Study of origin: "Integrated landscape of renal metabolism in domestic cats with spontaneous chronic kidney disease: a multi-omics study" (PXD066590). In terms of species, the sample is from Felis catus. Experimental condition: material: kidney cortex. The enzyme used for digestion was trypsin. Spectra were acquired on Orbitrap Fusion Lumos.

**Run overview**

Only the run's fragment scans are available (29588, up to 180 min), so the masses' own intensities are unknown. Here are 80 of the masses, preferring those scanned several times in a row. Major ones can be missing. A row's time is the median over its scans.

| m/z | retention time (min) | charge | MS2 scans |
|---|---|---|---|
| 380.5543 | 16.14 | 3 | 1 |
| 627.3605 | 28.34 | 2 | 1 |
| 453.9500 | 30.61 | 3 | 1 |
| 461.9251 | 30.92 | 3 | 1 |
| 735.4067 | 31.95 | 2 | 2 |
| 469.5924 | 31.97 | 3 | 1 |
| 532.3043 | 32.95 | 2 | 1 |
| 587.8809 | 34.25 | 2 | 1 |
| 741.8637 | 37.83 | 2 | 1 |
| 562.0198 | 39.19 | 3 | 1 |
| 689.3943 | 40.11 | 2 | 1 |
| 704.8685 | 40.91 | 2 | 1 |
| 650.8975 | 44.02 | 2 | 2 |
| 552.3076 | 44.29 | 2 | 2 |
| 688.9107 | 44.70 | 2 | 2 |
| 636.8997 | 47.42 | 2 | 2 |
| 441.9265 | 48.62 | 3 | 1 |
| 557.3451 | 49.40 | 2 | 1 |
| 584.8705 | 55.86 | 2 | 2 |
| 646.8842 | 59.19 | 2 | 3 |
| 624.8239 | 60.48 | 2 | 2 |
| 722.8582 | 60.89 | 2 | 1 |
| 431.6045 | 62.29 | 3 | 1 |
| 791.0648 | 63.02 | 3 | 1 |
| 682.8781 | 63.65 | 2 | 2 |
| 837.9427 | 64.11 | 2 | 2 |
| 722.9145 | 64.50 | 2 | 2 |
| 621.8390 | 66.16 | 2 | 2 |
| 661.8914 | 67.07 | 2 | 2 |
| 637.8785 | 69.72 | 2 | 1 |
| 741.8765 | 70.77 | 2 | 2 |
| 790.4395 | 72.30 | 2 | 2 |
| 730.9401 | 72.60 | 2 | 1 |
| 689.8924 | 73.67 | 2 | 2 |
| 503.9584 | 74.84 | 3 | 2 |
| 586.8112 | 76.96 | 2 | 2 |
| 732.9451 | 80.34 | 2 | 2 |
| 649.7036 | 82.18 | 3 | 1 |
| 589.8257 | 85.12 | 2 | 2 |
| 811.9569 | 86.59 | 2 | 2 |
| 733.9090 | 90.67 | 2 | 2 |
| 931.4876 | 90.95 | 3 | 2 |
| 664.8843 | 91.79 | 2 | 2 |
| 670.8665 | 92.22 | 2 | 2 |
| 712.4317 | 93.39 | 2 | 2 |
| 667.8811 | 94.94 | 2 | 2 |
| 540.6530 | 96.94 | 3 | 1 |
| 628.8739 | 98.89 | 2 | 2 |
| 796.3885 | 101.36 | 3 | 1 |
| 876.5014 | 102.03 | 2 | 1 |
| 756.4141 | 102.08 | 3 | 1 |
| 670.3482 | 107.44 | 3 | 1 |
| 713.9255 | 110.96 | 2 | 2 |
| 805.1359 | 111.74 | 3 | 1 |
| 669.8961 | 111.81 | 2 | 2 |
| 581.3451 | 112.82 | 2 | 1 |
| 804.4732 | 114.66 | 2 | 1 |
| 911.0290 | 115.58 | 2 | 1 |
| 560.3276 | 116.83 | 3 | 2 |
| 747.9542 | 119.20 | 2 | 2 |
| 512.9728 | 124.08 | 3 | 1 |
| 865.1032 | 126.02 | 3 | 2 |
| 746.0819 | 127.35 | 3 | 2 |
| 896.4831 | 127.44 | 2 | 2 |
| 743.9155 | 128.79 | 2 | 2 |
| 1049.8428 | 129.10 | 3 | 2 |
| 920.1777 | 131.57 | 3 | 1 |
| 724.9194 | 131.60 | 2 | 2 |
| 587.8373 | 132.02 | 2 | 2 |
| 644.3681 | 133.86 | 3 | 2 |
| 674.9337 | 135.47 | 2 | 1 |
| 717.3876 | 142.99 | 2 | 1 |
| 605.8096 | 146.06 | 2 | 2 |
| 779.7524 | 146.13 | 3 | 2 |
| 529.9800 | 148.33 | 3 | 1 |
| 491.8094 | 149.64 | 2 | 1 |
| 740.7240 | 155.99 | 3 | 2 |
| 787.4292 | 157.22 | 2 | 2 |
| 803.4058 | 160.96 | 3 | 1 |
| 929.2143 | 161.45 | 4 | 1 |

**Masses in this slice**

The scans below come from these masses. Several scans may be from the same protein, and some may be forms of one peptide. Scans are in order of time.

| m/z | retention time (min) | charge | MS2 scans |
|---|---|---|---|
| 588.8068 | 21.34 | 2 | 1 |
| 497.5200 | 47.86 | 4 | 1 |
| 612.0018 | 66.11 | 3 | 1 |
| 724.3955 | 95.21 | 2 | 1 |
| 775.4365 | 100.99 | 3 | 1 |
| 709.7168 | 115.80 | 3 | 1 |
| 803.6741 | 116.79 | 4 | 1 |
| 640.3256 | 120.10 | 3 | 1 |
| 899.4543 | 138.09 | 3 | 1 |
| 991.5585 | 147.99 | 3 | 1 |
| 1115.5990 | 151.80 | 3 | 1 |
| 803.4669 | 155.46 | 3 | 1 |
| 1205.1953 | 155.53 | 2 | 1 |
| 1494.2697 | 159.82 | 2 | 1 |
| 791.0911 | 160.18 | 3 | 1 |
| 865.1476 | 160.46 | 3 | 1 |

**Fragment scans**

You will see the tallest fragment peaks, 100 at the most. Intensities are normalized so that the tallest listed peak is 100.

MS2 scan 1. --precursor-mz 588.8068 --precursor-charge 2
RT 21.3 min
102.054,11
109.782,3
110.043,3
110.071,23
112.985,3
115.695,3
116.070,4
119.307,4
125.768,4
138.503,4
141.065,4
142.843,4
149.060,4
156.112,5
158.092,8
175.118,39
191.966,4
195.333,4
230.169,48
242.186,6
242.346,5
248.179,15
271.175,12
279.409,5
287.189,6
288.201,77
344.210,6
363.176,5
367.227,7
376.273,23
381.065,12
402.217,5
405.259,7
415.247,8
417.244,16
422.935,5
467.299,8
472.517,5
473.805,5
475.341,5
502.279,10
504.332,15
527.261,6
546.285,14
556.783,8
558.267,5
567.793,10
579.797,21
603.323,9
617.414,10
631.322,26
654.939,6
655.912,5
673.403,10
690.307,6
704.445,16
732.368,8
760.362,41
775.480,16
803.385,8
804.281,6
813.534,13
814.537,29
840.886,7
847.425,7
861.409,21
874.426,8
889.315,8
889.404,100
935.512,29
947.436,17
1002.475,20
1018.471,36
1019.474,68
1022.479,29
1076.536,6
Annotation: 175.118 = y1; 288.201 = y2; 417.244 = y3; 546.285 = y4; 287.189 = b1; 344.210 = b2; 415.247 = b3; 502.279 = b4; 631.322 = b5; 760.362 = b6; 889.404 = b7; 158.092 = y1-NH3; 271.175 = y2-NH3; 603.323 = a5; 732.368 = a6; 861.409 = a7; 579.797 = p-H2O²⁺; 102.054 = E immonium; 230.169 = whole tag
Proposed peptide: [TMT6plex]-GGASEEEIR, 99%
Protein: Carboxylic ester hydrolase (CES-K1, Q766D7)

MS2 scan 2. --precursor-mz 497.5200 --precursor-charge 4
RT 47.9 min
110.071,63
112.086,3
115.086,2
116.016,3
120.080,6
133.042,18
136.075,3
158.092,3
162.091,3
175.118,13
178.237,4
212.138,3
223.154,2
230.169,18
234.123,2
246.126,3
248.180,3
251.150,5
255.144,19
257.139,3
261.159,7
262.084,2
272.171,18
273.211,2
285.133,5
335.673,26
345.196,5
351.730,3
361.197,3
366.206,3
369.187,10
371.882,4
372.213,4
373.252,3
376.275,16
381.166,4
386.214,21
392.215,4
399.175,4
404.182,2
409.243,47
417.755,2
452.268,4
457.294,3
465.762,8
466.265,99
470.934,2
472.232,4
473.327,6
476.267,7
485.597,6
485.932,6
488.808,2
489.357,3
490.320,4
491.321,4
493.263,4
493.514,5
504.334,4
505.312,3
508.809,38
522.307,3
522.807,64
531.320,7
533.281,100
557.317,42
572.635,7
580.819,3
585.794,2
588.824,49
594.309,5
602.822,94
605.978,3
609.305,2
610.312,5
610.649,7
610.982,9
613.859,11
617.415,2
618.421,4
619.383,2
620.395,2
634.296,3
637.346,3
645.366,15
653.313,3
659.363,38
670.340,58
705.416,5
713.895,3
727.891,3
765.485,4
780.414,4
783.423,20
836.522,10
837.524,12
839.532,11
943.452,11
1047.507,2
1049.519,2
Annotation: 175.118 = y1; 272.171 = y2; 386.214 = y3; 533.281 = y4; 670.340 = y5; 335.673 = y5²⁺; 783.423 = y6; 392.215 = y6²⁺; 943.452 = y7; 472.232 = y7²⁺; 585.794 = y9²⁺; 345.196 = b1; 351.730 = b2²⁺; 409.243 = b3²⁺; 466.265 = b4²⁺; 522.807 = b5²⁺; 602.822 = b6²⁺; 659.363 = b7²⁺; 727.891 = b8²⁺; 485.597 = b8³⁺; 572.635 = b10³⁺; 158.092 = y1-NH3; 255.144 = y2-NH3; 369.187 = y3-NH3; 653.313 = y5-NH3; 634.296 = y10-H2O²⁺; 594.309 = b6-NH3²⁺; 493.263 = p-NH3⁴⁺; 223.154 = internal LH-CO; 251.150 = internal LH; 257.139 = internal HF-CO; 285.133 = internal HF; 399.175 = internal HFN; 110.071 = H immonium; 112.086 = R-NH3 immonium; 120.080 = F immonium; 133.042 = C(cam) immonium; 230.169 = whole tag; 485.932 = b8³⁺+i; 493.514 = p-NH3⁴⁺+i
Proposed peptide: [TMT6plex]-DK[TMT6plex]DNLC[Carbamidomethyl]LHFNPR, 99%
Protein: Galectin (LGALS1, A0ABI8A288)

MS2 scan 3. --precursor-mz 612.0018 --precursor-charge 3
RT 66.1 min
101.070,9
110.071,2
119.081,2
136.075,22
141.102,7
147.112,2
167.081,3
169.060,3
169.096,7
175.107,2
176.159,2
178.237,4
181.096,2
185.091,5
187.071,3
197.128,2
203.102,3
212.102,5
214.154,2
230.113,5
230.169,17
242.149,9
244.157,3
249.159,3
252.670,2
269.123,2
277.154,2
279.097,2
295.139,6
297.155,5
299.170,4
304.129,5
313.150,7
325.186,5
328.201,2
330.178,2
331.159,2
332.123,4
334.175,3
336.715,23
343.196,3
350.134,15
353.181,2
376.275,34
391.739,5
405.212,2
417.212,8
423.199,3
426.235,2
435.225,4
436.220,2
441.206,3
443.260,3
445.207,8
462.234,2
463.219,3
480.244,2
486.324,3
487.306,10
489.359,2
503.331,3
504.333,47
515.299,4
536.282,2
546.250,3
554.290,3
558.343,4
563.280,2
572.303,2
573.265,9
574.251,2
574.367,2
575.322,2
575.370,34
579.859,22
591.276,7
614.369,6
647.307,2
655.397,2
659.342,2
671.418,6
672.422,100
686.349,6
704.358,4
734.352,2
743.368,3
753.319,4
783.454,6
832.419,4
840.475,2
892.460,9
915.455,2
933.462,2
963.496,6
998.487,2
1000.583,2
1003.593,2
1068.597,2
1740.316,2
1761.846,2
Annotation: 376.275 = y1; 504.333 = y2; 252.670 = y2²⁺; 575.370 = y3; 672.422 = y4; 336.715 = y4²⁺; 187.071 = b2; 350.134 = b3; 463.219 = b4; 591.276 = b5; 704.358 = b6; 832.419 = b8; 933.462 = b9; 486.324 = y2-H2O; 487.306 = y2-NH3; 244.157 = y2-NH3²⁺; 558.343 = y3-NH3; 655.397 = y4-NH3; 328.201 = y4-NH3²⁺; 783.454 = y5-NH3; 169.060 = b2-H2O; 332.123 = b3-H2O; 445.207 = b4-H2O; 573.265 = b5-H2O; 574.251 = b5-NH3; 686.349 = b6-H2O; 743.368 = b7-H2O; 915.455 = b9-H2O; 435.225 = a4; 563.280 = a5; 141.102 = internal PA-CO; 169.096 = internal PA; 175.107 = internal TT-CO; 185.091 = internal TT-H2O; 203.102 = internal TT; 212.102 = internal TQ-H2O; 214.154 = internal LQ-CO; 230.113 = internal TQ; 242.149 = internal LQ; 249.159 = internal YL-CO; 277.154 = internal YL; 297.155 = internal QPA; 299.170 = internal QIG; 313.150 = internal TTQ-H2O; 331.159 = internal TTQ; 334.175 = internal GYL; 343.196 = internal IGAT; 405.212 = internal YLQ; 462.234 = internal GYLQ; 101.070 = Q immonium; 136.075 = Y immonium; 230.169 = whole tag
Proposed peptide: EGYLQIGATTQPAQK[TMT6plex], 99%
Protein: Carboxylic ester hydrolase (CES-K1, Q766D7)

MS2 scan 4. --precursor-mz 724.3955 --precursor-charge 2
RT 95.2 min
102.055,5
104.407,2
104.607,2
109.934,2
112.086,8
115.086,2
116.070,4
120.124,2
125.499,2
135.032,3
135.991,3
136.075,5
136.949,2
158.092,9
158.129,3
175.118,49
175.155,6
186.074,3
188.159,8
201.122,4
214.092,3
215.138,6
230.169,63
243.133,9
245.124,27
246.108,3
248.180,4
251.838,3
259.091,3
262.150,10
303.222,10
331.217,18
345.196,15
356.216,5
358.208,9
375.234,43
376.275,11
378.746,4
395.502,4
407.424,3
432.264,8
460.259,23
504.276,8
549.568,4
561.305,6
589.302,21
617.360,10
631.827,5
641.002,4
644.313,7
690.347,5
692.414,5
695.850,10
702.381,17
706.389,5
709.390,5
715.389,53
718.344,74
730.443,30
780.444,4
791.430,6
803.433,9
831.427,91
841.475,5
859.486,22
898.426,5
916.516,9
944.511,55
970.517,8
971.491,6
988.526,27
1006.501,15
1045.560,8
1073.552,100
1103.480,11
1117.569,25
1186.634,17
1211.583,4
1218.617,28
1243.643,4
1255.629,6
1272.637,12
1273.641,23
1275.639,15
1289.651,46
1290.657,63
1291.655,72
Annotation: 175.118 = y1; 262.150 = y2; 375.234 = y3; 504.276 = y4; 617.360 = y5; 730.443 = y6; 859.486 = y7; 988.526 = y8; 1117.569 = y9; 331.217 = b1; 460.259 = b2; 589.302 = b3; 718.344 = b4; 831.427 = b5; 944.511 = b6; 1073.552 = b7; 1186.634 = b8; 158.092 = y1-NH3; 245.124 = y2-NH3; 358.208 = y3-NH3; 841.475 = y7-H2O; 970.517 = y8-H2O; 303.222 = a1; 432.264 = a2; 561.305 = a3; 690.347 = a4; 803.433 = a5; 916.516 = a6; 1045.560 = a7; 715.389 = p-H2O²⁺; 201.122 = internal IS; 215.138 = internal EL-CO; 243.133 = internal EL; 259.091 = internal EE; 356.216 = internal ELL; 102.055 = E immonium; 112.086 = R-NH3 immonium; 230.169 = whole tag
Proposed peptide: [TMT6plex]-TEEELLEISR, 99%
Protein: Carboxylic ester hydrolase (CES-K1, Q766D7)

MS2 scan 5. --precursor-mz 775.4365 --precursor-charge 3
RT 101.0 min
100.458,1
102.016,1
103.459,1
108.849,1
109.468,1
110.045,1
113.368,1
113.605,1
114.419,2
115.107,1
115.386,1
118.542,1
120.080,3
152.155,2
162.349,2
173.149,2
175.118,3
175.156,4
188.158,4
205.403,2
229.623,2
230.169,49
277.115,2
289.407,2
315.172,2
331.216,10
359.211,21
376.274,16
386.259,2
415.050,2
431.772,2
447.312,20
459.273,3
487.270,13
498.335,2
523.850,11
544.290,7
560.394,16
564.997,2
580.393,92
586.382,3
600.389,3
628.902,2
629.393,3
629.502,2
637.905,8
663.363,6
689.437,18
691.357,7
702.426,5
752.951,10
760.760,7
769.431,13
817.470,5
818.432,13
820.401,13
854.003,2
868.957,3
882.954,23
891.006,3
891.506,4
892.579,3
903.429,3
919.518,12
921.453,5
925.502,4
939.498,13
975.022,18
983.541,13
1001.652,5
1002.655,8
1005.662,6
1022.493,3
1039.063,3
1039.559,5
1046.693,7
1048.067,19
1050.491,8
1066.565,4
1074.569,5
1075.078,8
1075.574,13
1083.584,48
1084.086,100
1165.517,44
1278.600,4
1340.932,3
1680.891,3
Annotation: 376.274 = y1; 447.312 = y2; 560.394 = y3; 689.437 = y4; 1046.693 = y5; 523.850 = y5²⁺; 580.393 = y6²⁺; 637.905 = y7²⁺; 702.426 = y8²⁺; 752.951 = y9²⁺; 817.470 = y10²⁺; 891.006 = y11²⁺; 919.518 = y12²⁺; 983.541 = y13²⁺; 359.211 = b1; 487.270 = b2; 544.290 = b3; 691.357 = b4; 820.401 = b5; 921.453 = b6; 1050.491 = b7; 1165.517 = b8; 1278.600 = b9; 818.432 = b10²⁺; 882.954 = b11²⁺; 939.498 = b12²⁺; 975.022 = b13²⁺; 628.902 = y7-H2O²⁺; 629.393 = y7-NH3²⁺; 331.216 = a1; 459.273 = a2; 663.363 = a4; 1022.493 = a7; 769.431 = p-H2O³⁺; 277.115 = internal FE; 600.389 = internal IK[TMT6plex]E; 120.080 = F immonium; 230.169 = whole tag; 891.506 = y11²⁺+i
Proposed peptide: [TMT6plex]-EQGFETEDIK[TMT6plex]EIAK[TMT6plex], 99%
Protein: Adenosine kinase (ADK, A0ABI8A0C3)

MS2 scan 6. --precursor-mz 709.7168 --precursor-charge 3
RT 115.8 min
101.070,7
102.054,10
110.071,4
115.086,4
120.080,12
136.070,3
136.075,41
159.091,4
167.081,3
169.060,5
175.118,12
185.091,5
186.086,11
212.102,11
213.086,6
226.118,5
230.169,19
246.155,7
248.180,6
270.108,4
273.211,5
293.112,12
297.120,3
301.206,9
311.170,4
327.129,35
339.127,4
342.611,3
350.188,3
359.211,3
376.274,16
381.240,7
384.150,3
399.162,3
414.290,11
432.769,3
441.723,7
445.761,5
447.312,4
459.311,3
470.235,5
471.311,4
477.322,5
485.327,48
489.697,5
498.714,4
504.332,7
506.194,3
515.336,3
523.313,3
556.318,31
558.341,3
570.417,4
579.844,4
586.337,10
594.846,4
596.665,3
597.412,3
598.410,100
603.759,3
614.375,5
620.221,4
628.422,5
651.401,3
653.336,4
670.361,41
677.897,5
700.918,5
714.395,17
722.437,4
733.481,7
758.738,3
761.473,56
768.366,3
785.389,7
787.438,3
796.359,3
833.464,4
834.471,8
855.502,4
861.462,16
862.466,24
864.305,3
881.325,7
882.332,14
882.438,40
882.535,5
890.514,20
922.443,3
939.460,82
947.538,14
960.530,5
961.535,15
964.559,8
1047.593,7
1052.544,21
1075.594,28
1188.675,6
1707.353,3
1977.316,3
Annotation: 175.118 = y1; 246.155 = y2; 556.318 = y5; 670.361 = y6; 785.389 = y7; 882.438 = y8; 441.723 = y8²⁺; 939.460 = y9; 470.235 = y9²⁺; 1052.544 = y10; 301.206 = b1; 414.290 = b2; 485.327 = b3; 598.410 = b4; 761.473 = b5; 890.514 = b6; 947.538 = b7; 1075.594 = b8; 1188.675 = b9; 653.336 = y6-NH3; 768.366 = y7-NH3; 922.443 = y9-NH3; 273.211 = a1; 570.417 = a4; 733.481 = a5; 1047.593 = a8; 185.091 = internal PD-CO; 186.086 = internal GQ; 212.102 = internal NP; 213.086 = internal PD; 270.108 = internal GPD; 293.112 = internal YE; 311.170 = internal PNV; 327.129 = internal PDN; 384.150 = internal GPDN; 101.070 = Q immonium; 102.054 = E immonium; 136.075 = Y immonium; 230.169 = whole tag
Proposed peptide: [TMT6plex]-ALAIYEGQLGPDNPNVAR, 99%
Protein: Kinesin light chain (KLC4, A0ABI8AI97)

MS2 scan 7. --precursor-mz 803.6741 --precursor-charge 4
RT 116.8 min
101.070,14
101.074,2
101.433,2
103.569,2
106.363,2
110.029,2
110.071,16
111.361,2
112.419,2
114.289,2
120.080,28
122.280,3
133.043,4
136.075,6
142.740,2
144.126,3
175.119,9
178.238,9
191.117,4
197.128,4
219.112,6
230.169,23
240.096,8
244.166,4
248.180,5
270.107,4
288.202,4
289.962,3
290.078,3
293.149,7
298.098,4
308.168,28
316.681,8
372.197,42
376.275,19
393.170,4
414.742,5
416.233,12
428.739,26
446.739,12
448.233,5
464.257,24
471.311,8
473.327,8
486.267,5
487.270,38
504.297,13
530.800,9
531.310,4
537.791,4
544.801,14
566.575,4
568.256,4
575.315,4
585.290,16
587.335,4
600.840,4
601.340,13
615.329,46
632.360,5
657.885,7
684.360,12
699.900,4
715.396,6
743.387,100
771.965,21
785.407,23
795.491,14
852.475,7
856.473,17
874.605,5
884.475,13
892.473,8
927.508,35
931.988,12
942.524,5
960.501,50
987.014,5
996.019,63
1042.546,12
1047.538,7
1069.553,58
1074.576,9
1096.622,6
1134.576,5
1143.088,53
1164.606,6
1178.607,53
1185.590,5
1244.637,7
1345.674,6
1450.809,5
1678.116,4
Annotation: 175.119 = y1; 288.202 = y2; 448.233 = y3; 585.290 = y4; 293.149 = y4²⁺; 684.360 = y5; 785.407 = y6; 884.475 = y7; 1042.546 = y9; 1244.637 = y11; 1345.674 = y12; 931.988 = y14²⁺; 960.501 = y15²⁺; 996.019 = y16²⁺; 1069.553 = y17²⁺; 1143.088 = y18²⁺; 1178.607 = y19²⁺; 416.233 = b2; 487.270 = b3; 615.329 = b4; 743.387 = b5; 856.473 = b6; 927.508 = b7; 1074.576 = b8; 1164.606 = b18²⁺; 987.014 = y16-H2O²⁺; 1134.576 = y18-NH3²⁺; 587.335 = a4; 715.396 = a5; 191.117 = internal AF-CO; 219.112 = internal AF; 298.098 = internal HC[Carbamidomethyl]; 575.315 = internal GC[Carbamidomethyl]K[TMT6plex]; 101.070 = Q immonium; 110.071 = H immonium; 120.080 = F immonium; 133.043 = C(cam) immonium; 230.169 = whole tag
Proposed peptide: [TMT6plex]-DAAQQIAFFAGC[Carbamidomethyl]K[TMT6plex]TTTSAVTVHC[Carbamidomethyl]LR, 99%
Protein: Carboxylic ester hydrolase (CES-K1, Q766D7)

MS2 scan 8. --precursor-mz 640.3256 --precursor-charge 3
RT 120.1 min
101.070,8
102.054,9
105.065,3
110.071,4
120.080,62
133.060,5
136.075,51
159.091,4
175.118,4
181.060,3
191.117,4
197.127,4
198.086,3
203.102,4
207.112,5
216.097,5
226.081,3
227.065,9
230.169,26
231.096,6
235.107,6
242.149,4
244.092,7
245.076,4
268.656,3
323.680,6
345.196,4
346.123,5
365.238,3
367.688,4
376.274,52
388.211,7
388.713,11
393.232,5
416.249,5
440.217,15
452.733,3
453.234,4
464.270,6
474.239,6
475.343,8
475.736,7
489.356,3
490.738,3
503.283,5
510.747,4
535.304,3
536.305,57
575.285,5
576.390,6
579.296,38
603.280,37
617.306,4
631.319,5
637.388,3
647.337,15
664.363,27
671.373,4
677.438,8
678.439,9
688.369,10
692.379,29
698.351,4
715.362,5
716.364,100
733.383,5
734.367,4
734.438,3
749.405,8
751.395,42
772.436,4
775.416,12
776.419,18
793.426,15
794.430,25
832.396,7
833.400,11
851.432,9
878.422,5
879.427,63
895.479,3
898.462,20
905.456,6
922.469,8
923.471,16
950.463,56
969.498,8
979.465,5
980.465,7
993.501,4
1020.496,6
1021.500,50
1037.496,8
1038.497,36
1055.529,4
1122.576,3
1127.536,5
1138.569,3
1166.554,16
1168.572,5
Annotation: 376.274 = y1; 536.305 = y2; 268.656 = y2²⁺; 664.363 = y3; 751.395 = y4; 898.462 = y5; 969.498 = y6; 345.196 = b1; 474.239 = b2; 603.280 = b3; 716.364 = b4; 879.427 = b5; 950.463 = b6; 1021.500 = b7; 1168.572 = b8; 647.337 = y3-NH3; 733.383 = y4-H2O; 734.367 = y4-NH3; 367.688 = y4-NH3²⁺; 698.351 = b4-H2O; 575.285 = a3; 688.369 = a4; 851.432 = a5; 922.469 = a6; 993.501 = a7; 198.086 = internal SQ-H2O; 207.112 = internal YA-CO; 216.097 = internal SQ; 235.107 = internal YA; 101.070 = Q immonium; 102.054 = E immonium; 120.080 = F immonium; 136.075 = Y immonium; 230.169 = whole tag
Proposed peptide: [TMT6plex]-DEELYAAFSQC[Carbamidomethyl]K[TMT6plex], 99%
Protein: Dihydropyrimidinase (DPYS, I4DDA6)

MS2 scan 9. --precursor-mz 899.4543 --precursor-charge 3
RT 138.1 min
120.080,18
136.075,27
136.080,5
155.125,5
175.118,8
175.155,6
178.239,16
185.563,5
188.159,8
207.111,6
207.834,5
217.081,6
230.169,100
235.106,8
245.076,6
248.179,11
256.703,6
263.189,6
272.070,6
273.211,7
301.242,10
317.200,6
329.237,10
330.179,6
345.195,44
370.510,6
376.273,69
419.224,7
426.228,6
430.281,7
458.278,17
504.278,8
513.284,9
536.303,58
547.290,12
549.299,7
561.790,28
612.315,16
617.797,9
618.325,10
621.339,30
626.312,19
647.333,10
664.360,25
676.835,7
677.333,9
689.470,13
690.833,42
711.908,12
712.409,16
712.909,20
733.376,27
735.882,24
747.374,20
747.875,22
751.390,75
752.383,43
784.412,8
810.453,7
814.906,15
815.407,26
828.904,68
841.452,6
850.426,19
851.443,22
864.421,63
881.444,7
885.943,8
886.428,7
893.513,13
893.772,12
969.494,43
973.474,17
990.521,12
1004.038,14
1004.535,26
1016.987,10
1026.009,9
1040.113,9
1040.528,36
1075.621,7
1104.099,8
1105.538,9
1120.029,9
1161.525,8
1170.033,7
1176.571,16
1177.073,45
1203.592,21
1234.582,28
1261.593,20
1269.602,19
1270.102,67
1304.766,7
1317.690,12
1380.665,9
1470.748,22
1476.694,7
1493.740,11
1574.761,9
Compared with scan 8, this peptide measures about 777.39 Da heavier. The peaks in common include that scan's b1, y1, y2, y3, y4 and y6. Shifted by that mass: scan 8's b3 to 1380.665 (b9 here), b4 to 1493.740 (b10 here).
Annotation: 376.273 = y1; 536.303 = y2; 664.360 = y3; 751.390 = y4; 969.494 = y6; 1040.528 = y7; 1203.592 = y8; 1574.761 = y11; 1120.029 = y16²⁺; 1176.571 = y17²⁺; 345.195 = b1; 458.278 = b2; 621.339 = b3; 752.383 = b4; 851.443 = b5; 504.278 = b6²⁺; 561.790 = b7²⁺; 626.312 = b8²⁺; 1380.665 = b9; 690.833 = b9²⁺; 1493.740 = b10; 747.374 = b10²⁺; 828.904 = b11²⁺; 864.421 = b12²⁺; 973.474 = b14²⁺; 1016.987 = b15²⁺; 647.333 = y3-NH3; 733.376 = y4-H2O; 990.521 = b6-NH3; 1105.538 = b7-NH3; 1234.582 = b8-NH3; 617.797 = b8-NH3²⁺; 317.200 = a1; 430.281 = a2; 893.772 = p-NH3³⁺; 207.111 = internal YA-CO; 217.081 = internal DE-CO; 235.106 = internal YA; 245.076 = internal DE; 419.224 = internal LYAA; 120.080 = F immonium; 136.075 = Y immonium; 230.169 = whole tag; 747.875 = b10²⁺+i
Proposed peptide: [TMT6plex]-DLYMVRDEELYAAFSQC[Carbamidomethyl]K[TMT6plex], 99%
Protein: Dihydropyrimidinase (DPYS, I4DDA6)

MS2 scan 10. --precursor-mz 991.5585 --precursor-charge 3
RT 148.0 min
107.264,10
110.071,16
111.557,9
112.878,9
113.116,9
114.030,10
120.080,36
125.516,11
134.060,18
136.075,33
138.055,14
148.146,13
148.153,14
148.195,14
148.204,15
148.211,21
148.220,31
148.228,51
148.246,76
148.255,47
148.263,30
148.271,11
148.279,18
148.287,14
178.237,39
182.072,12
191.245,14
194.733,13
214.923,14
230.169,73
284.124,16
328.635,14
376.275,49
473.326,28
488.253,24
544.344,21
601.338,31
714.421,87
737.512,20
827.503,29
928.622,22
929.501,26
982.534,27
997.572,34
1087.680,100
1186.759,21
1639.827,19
Annotation: 376.275 = y1; 473.326 = y2; 1087.680 = y7; 544.344 = y7²⁺; 1186.759 = y8; 929.501 = y14²⁺; 488.253 = b2; 601.338 = b3; 714.421 = b4; 827.503 = b5; 997.572 = b7-H2O; 284.124 = internal GPE; 120.080 = F immonium; 230.169 = whole tag
Proposed peptide: [TMT6plex]-EELLISTVGPEEC[Carbamidomethyl]VVPFLTRPK[TMT6plex] selected as M+1, 90%
Protein: Methionine--tRNA ligase, cytoplasmic (MARS1, A0ABI7YV69)

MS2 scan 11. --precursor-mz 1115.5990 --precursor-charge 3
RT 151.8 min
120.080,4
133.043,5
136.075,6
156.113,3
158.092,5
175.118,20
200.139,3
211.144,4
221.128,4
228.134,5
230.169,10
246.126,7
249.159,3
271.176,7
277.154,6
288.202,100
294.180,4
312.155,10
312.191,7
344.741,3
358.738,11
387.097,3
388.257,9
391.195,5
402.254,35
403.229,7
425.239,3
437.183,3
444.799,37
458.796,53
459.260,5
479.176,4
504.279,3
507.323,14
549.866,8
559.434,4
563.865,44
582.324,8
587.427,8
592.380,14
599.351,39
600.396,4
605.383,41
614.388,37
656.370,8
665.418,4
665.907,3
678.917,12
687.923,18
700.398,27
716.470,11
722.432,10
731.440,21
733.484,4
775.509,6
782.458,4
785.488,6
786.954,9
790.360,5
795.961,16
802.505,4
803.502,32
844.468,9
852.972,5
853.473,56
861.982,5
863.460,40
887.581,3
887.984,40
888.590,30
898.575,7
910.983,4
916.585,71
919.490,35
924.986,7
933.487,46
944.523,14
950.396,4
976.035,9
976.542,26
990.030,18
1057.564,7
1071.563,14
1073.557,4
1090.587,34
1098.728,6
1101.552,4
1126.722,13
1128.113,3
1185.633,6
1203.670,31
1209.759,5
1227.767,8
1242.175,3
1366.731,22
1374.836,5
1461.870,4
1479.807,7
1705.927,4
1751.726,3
Annotation: 175.118 = y1; 288.202 = y2; 403.229 = y3; 599.351 = y5; 700.398 = y6; 863.460 = y7; 976.542 = y8; 1090.587 = y9; 1203.670 = y10; 1366.731 = y11; 1479.807 = y12; 587.427 = b1; 716.470 = b2; 358.738 = b2²⁺; 803.502 = b3; 402.254 = b3²⁺; 916.585 = b4; 458.796 = b4²⁺; 507.323 = b5²⁺; 1126.722 = b6; 563.865 = b6²⁺; 1227.767 = b7; 614.388 = b7²⁺; 1374.836 = b8; 687.923 = b8²⁺; 1461.870 = b9; 731.440 = b9²⁺; 795.961 = b10²⁺; 1705.927 = b11; 853.473 = b11²⁺; 933.487 = b12²⁺; 990.030 = b13²⁺; 1071.563 = b14²⁺; 1128.113 = b15²⁺; 158.092 = y1-NH3; 271.176 = y2-NH3; 582.324 = y5-NH3; 1073.557 = y9-NH3; 785.488 = b3-H2O; 898.575 = b4-H2O; 1209.759 = b7-H2O; 605.383 = b7-H2O²⁺; 678.917 = b8-H2O²⁺; 722.432 = b9-H2O²⁺; 786.954 = b10-H2O²⁺; 844.468 = b11-H2O²⁺; 559.434 = a1; 775.509 = a3; 888.590 = a4; 1098.728 = a6; 200.139 = internal LN-CO; 211.144 = internal IP; 228.134 = internal LN; 249.159 = internal LY-CO; 277.154 = internal LY; 294.180 = internal PLT-H2O; 312.155 = internal PVD; 312.191 = internal PLT; 391.195 = internal YLN; 425.239 = internal PVDL; 437.183 = internal C[Carbamidomethyl]LY; 459.260 = internal PLTF; 479.176 = internal FSED; 504.279 = internal LYLN; 120.080 = F immonium; 133.043 = C(cam) immonium; 136.075 = Y immonium; 230.169 = whole tag
Proposed peptide: [TMT6plex]-K[TMT6plex]ESIPLTFSEDC[Carbamidomethyl]LYLNIYTPVDLR, 99%
Protein: Carboxylic ester hydrolase (CES-K1, Q766D7)

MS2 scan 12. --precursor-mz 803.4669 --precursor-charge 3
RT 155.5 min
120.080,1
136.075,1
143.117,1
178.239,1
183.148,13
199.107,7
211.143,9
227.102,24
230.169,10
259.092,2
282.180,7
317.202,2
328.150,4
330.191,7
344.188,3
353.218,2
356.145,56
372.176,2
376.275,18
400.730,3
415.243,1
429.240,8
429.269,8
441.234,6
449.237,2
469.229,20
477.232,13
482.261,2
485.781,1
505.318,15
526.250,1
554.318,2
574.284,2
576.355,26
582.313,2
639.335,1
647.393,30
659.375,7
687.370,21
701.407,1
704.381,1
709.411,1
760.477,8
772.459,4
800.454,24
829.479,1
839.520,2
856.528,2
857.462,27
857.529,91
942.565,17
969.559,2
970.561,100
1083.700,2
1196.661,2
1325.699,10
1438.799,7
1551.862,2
Annotation: 376.275 = y1; 505.318 = y2; 576.355 = y3; 647.393 = y4; 760.477 = y5; 857.529 = y6; 429.269 = y6²⁺; 1083.700 = y8; 317.202 = b1; 477.232 = b2; 574.284 = b3; 687.370 = b4; 800.454 = b5; 970.561 = b7; 1196.661 = b9; 1325.699 = b10; 1551.862 = b12; 839.520 = y6-H2O; 449.237 = a2; 659.375 = a4; 772.459 = a5; 942.565 = a7; 183.148 = internal PI-CO; 199.107 = internal PE-CO; 211.143 = internal PI; 227.102 = internal PE; 259.092 = internal EE; 282.180 = internal PLA; 353.218 = internal PLAA; 356.145 = internal PEE; 372.176 = internal EEL; 469.229 = internal IPEE; 482.261 = internal PLAAE; 582.313 = internal PEELI; 230.169 = whole tag
Proposed peptide: [TMT6plex]-SC[Carbamidomethyl]PIIGIPEELIPLAAEK[TMT6plex], 99%
Protein: Carboxylic ester hydrolase (CES-K1, Q766D7)

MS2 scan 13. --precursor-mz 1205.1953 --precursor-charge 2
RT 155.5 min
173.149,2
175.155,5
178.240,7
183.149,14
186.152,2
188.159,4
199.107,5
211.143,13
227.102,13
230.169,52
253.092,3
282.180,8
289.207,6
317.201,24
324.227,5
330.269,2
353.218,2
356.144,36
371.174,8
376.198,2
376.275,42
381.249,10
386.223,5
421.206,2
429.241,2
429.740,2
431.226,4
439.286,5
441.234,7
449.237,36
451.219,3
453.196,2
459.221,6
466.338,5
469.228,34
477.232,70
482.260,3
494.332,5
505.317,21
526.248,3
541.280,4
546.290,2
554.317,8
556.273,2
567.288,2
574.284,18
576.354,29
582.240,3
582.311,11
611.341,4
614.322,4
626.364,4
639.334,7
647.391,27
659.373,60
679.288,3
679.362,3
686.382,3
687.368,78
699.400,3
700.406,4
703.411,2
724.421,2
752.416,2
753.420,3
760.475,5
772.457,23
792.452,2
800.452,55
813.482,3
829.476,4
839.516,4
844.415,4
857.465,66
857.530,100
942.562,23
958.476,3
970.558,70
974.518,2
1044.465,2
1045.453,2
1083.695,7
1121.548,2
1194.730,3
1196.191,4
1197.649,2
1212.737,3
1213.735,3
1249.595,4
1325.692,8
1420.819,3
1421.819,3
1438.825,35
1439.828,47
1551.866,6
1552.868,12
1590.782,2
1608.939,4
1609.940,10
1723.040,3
Annotation: 376.275 = y1; 505.317 = y2; 576.354 = y3; 647.391 = y4; 760.475 = y5; 857.530 = y6; 1083.695 = y8; 1212.737 = y9; 1438.825 = y11; 1608.939 = y13; 317.201 = b1; 477.232 = b2; 574.284 = b3; 687.368 = b4; 800.452 = b5; 970.558 = b7; 1325.692 = b10; 1551.866 = b12; 839.516 = y6-H2O; 1194.730 = y9-H2O; 1420.819 = y11-H2O; 459.221 = b2-H2O; 556.273 = b3-H2O; 289.207 = a1; 449.237 = a2; 546.290 = a3; 659.373 = a4; 772.457 = a5; 942.562 = a7; 1196.191 = p-NH3²⁺; 183.149 = internal PI-CO; 199.107 = internal PE-CO; 211.143 = internal PI; 227.102 = internal PE; 282.180 = internal PLA; 324.227 = internal PII; 353.218 = internal PLAA; 356.144 = internal PEE; 371.174 = internal C[Carbamidomethyl]PI; 381.249 = internal PIIG; 469.228 = internal IPEE; 482.260 = internal PLAAE; 494.332 = internal PIIGI; 582.311 = internal PEELI; 679.362 = internal PEELIP; 230.169 = whole tag; 1213.735 = y9+i; 1421.819 = y11-H2O+i; 1439.828 = y11+i; 1552.868 = b12+i; 1609.940 = y13+i
Proposed peptide: [TMT6plex]-SC[Carbamidomethyl]PIIGIPEELIPLAAEK[TMT6plex] selected as M+1, 99%
Protein: Carboxylic ester hydrolase (CES-K1, Q766D7)

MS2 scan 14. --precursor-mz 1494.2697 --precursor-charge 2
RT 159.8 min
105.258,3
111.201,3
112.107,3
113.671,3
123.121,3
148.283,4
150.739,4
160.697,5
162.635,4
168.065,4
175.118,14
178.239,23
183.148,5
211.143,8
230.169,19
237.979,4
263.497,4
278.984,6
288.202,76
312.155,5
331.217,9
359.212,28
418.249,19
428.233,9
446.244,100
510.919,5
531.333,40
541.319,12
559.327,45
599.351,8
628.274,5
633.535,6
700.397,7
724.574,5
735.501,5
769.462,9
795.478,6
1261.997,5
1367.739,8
Relative to scan 11, this peptide measures about 357.25 Da lighter. The peaks in common include scan 11's y1, y2, y5 and y6. Moved by the same mass: that scan's b2 to 359.212 (b1 here), b3 to 446.244 (b2 here), b4 to 559.327 (b3 here), b6 to 769.462 (b5 here).
Annotation: 175.118 = y1; 288.202 = y2; 599.351 = y5; 700.397 = y6; 359.212 = b1; 446.244 = b2; 559.327 = b3; 769.462 = b5; 428.233 = b2-H2O; 541.319 = b3-H2O; 331.217 = a1; 418.249 = a2; 531.333 = a3; 183.148 = internal IP-CO; 211.143 = internal IP; 312.155 = internal PVD; 230.169 = whole tag
Proposed peptide: [TMT6plex]-ESIPLTFSEDC[Carbamidomethyl]LYLNIYTPVDLR, 90%
Protein: Carboxylic ester hydrolase (CES-K1, Q766D7)

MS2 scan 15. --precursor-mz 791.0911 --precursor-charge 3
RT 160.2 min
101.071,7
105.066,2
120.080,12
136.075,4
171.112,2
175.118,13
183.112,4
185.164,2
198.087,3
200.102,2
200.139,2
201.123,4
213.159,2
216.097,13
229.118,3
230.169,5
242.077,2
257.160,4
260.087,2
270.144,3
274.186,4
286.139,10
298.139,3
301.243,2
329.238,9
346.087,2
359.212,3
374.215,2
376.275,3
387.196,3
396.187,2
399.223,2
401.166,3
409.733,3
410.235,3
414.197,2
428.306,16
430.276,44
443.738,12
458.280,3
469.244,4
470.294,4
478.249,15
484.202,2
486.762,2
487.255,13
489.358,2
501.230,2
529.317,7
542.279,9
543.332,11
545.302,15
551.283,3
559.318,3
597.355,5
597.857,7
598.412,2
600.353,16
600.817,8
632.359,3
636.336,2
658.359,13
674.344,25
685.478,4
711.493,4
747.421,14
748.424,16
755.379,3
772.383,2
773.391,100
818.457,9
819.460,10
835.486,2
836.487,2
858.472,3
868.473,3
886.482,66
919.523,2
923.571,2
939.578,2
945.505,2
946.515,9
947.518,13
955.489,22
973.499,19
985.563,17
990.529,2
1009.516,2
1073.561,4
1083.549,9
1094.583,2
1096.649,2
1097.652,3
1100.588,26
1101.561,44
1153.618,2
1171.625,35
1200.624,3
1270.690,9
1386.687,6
Annotation: 175.118 = y1; 274.186 = y2; 430.276 = y4; 545.302 = y5; 674.344 = y6; 985.563 = y9; 1100.588 = y10; 1171.625 = y11; 1270.690 = y12; 329.238 = b1; 428.306 = b2; 543.332 = b3; 658.359 = b4; 773.391 = b5; 973.499 = b7; 1101.561 = b8; 1200.624 = b9; 1386.687 = b11; 257.160 = y2-NH3; 1153.618 = y11-H2O; 755.379 = b5-H2O; 955.489 = b7-H2O; 1083.549 = b8-H2O; 301.243 = a1; 945.505 = a7; 1073.561 = a8; 171.112 = internal VA; 183.112 = internal LS-H2O; 185.164 = internal VL-CO; 198.087 = internal SQ-H2O; 201.123 = internal LS; 213.159 = internal VL; 216.097 = internal SQ; 229.118 = internal DL; 286.139 = internal VAD; 346.087 = internal N[Deamidated]DD; 399.223 = internal ADVL; 401.166 = internal VEDG; 414.197 = internal QVAD; 101.071 = Q immonium; 230.169 = whole tag
Proposed peptide: [TMT6plex]-VVN[Deamidated]DDLSQVADVLVEDGVVR, 99%
Protein: Dihydropyrimidinase (DPYS, I4DDA6)

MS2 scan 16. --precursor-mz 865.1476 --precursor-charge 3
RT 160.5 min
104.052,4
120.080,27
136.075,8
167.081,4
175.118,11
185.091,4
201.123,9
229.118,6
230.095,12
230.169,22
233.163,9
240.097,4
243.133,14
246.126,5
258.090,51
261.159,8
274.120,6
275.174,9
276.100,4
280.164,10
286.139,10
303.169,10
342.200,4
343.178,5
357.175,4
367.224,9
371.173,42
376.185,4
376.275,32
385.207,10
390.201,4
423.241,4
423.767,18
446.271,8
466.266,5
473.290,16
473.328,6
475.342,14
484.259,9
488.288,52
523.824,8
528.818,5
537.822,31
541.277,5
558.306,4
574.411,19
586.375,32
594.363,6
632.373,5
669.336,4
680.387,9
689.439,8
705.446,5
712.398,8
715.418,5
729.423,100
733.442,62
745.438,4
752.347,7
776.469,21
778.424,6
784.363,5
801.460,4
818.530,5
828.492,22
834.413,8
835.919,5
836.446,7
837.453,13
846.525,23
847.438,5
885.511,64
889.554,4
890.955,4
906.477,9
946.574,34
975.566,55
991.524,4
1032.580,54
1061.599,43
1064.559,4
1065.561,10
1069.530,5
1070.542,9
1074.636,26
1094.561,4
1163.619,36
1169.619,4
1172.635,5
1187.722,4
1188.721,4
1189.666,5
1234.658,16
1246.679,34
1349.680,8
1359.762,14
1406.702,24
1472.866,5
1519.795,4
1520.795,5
Annotation: 175.118 = y1; 446.271 = y4; 632.373 = y6; 729.423 = y7; 828.492 = y8; 885.511 = y9; 1032.580 = y10; 1163.619 = y11; 1234.658 = y12; 1349.680 = y13; 1406.702 = y14; 1519.795 = y15; 473.290 = b2; 586.375 = b3; 733.442 = b4; 367.224 = b4²⁺; 846.525 = b5; 423.767 = b5²⁺; 975.566 = b6; 488.288 = b6²⁺; 1074.636 = b7; 537.822 = b7²⁺; 1187.722 = b8; 594.363 = b8²⁺; 1359.762 = b10; 680.387 = b10²⁺; 712.398 = y7-NH3; 528.818 = b7-H2O²⁺; 705.446 = a4; 818.530 = a5; 167.081 = internal PS-H2O; 185.091 = internal PS; 201.123 = internal VT; 229.118 = internal DL; 233.163 = internal LF-CO; 243.133 = internal LE; 261.159 = internal LF; 286.139 = internal LGD; 342.200 = internal LEV; 357.175 = internal LGDA; 376.185 = internal DLF; 385.207 = internal VLGD; 390.201 = internal FLE; 104.052 = M immonium; 120.080 = F immonium; 230.169 = whole tag; 1188.721 = b8+i; 1520.795 = y15+i
Proposed peptide: K[TMT6plex]DLFLEVLGDAMFGVPSVTVAR, 99%
Protein: Carboxylic ester hydrolase (CES-K1, Q766D7)

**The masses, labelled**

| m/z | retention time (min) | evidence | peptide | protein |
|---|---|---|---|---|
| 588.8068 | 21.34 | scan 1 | [TMT6plex]-GGASEEEIR | CES-K1 |
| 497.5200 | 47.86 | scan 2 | [TMT6plex]-DK[TMT6plex]DNLC[Carbamidomethyl]LHFNPR | LGALS1 |
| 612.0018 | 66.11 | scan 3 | EGYLQIGATTQPAQK[TMT6plex] | CES-K1 |
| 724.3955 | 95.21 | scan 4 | [TMT6plex]-TEEELLEISR | CES-K1 |
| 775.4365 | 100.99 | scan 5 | [TMT6plex]-EQGFETEDIK[TMT6plex]EIAK[TMT6plex] | ADK |
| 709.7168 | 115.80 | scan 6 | [TMT6plex]-ALAIYEGQLGPDNPNVAR | KLC4 |
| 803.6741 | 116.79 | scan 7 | [TMT6plex]-DAAQQIAFFAGC[Carbamidomethyl]K[TMT6plex]TTTSAVTVHC[Carbamidomethyl]LR | CES-K1 |
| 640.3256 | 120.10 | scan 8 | [TMT6plex]-DEELYAAFSQC[Carbamidomethyl]K[TMT6plex] | DPYS |
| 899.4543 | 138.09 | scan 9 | [TMT6plex]-DLYMVRDEELYAAFSQC[Carbamidomethyl]K[TMT6plex] | DPYS |
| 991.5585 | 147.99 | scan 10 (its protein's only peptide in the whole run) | [TMT6plex]-EELLISTVGPEEC[Carbamidomethyl]VVPFLTRPK[TMT6plex] selected as M+1 | MARS1 (rests on one peptide) |
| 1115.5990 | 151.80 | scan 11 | [TMT6plex]-K[TMT6plex]ESIPLTFSEDC[Carbamidomethyl]LYLNIYTPVDLR | CES-K1 |
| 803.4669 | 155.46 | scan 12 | [TMT6plex]-SC[Carbamidomethyl]PIIGIPEELIPLAAEK[TMT6plex] | CES-K1 |
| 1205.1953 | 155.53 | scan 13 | [TMT6plex]-SC[Carbamidomethyl]PIIGIPEELIPLAAEK[TMT6plex] selected as M+1 | CES-K1 |
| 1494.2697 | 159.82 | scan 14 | [TMT6plex]-ESIPLTFSEDC[Carbamidomethyl]LYLNIYTPVDLR | CES-K1 |
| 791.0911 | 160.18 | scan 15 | [TMT6plex]-VVN[Deamidated]DDLSQVADVLVEDGVVR | DPYS |
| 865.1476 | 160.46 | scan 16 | K[TMT6plex]DLFLEVLGDAMFGVPSVTVAR | CES-K1 |

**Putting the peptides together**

- Scans 1, 3, 4, 7, 11, 12, 13, 14 and 16: 8 peptides of Carboxylic ester hydrolase (CES-K1, Q766D7). These scans cover residues 106-129, 263-287, 290-299, 384-401, 413-434, 482-490 and 523-537 of its 566 residues.
- Scans 8, 9 and 15: 3 peptides of Dihydropyrimidinase (DPYS, I4DDA6). These scans cover residues 14-33 and 166-183 of its 519 residues.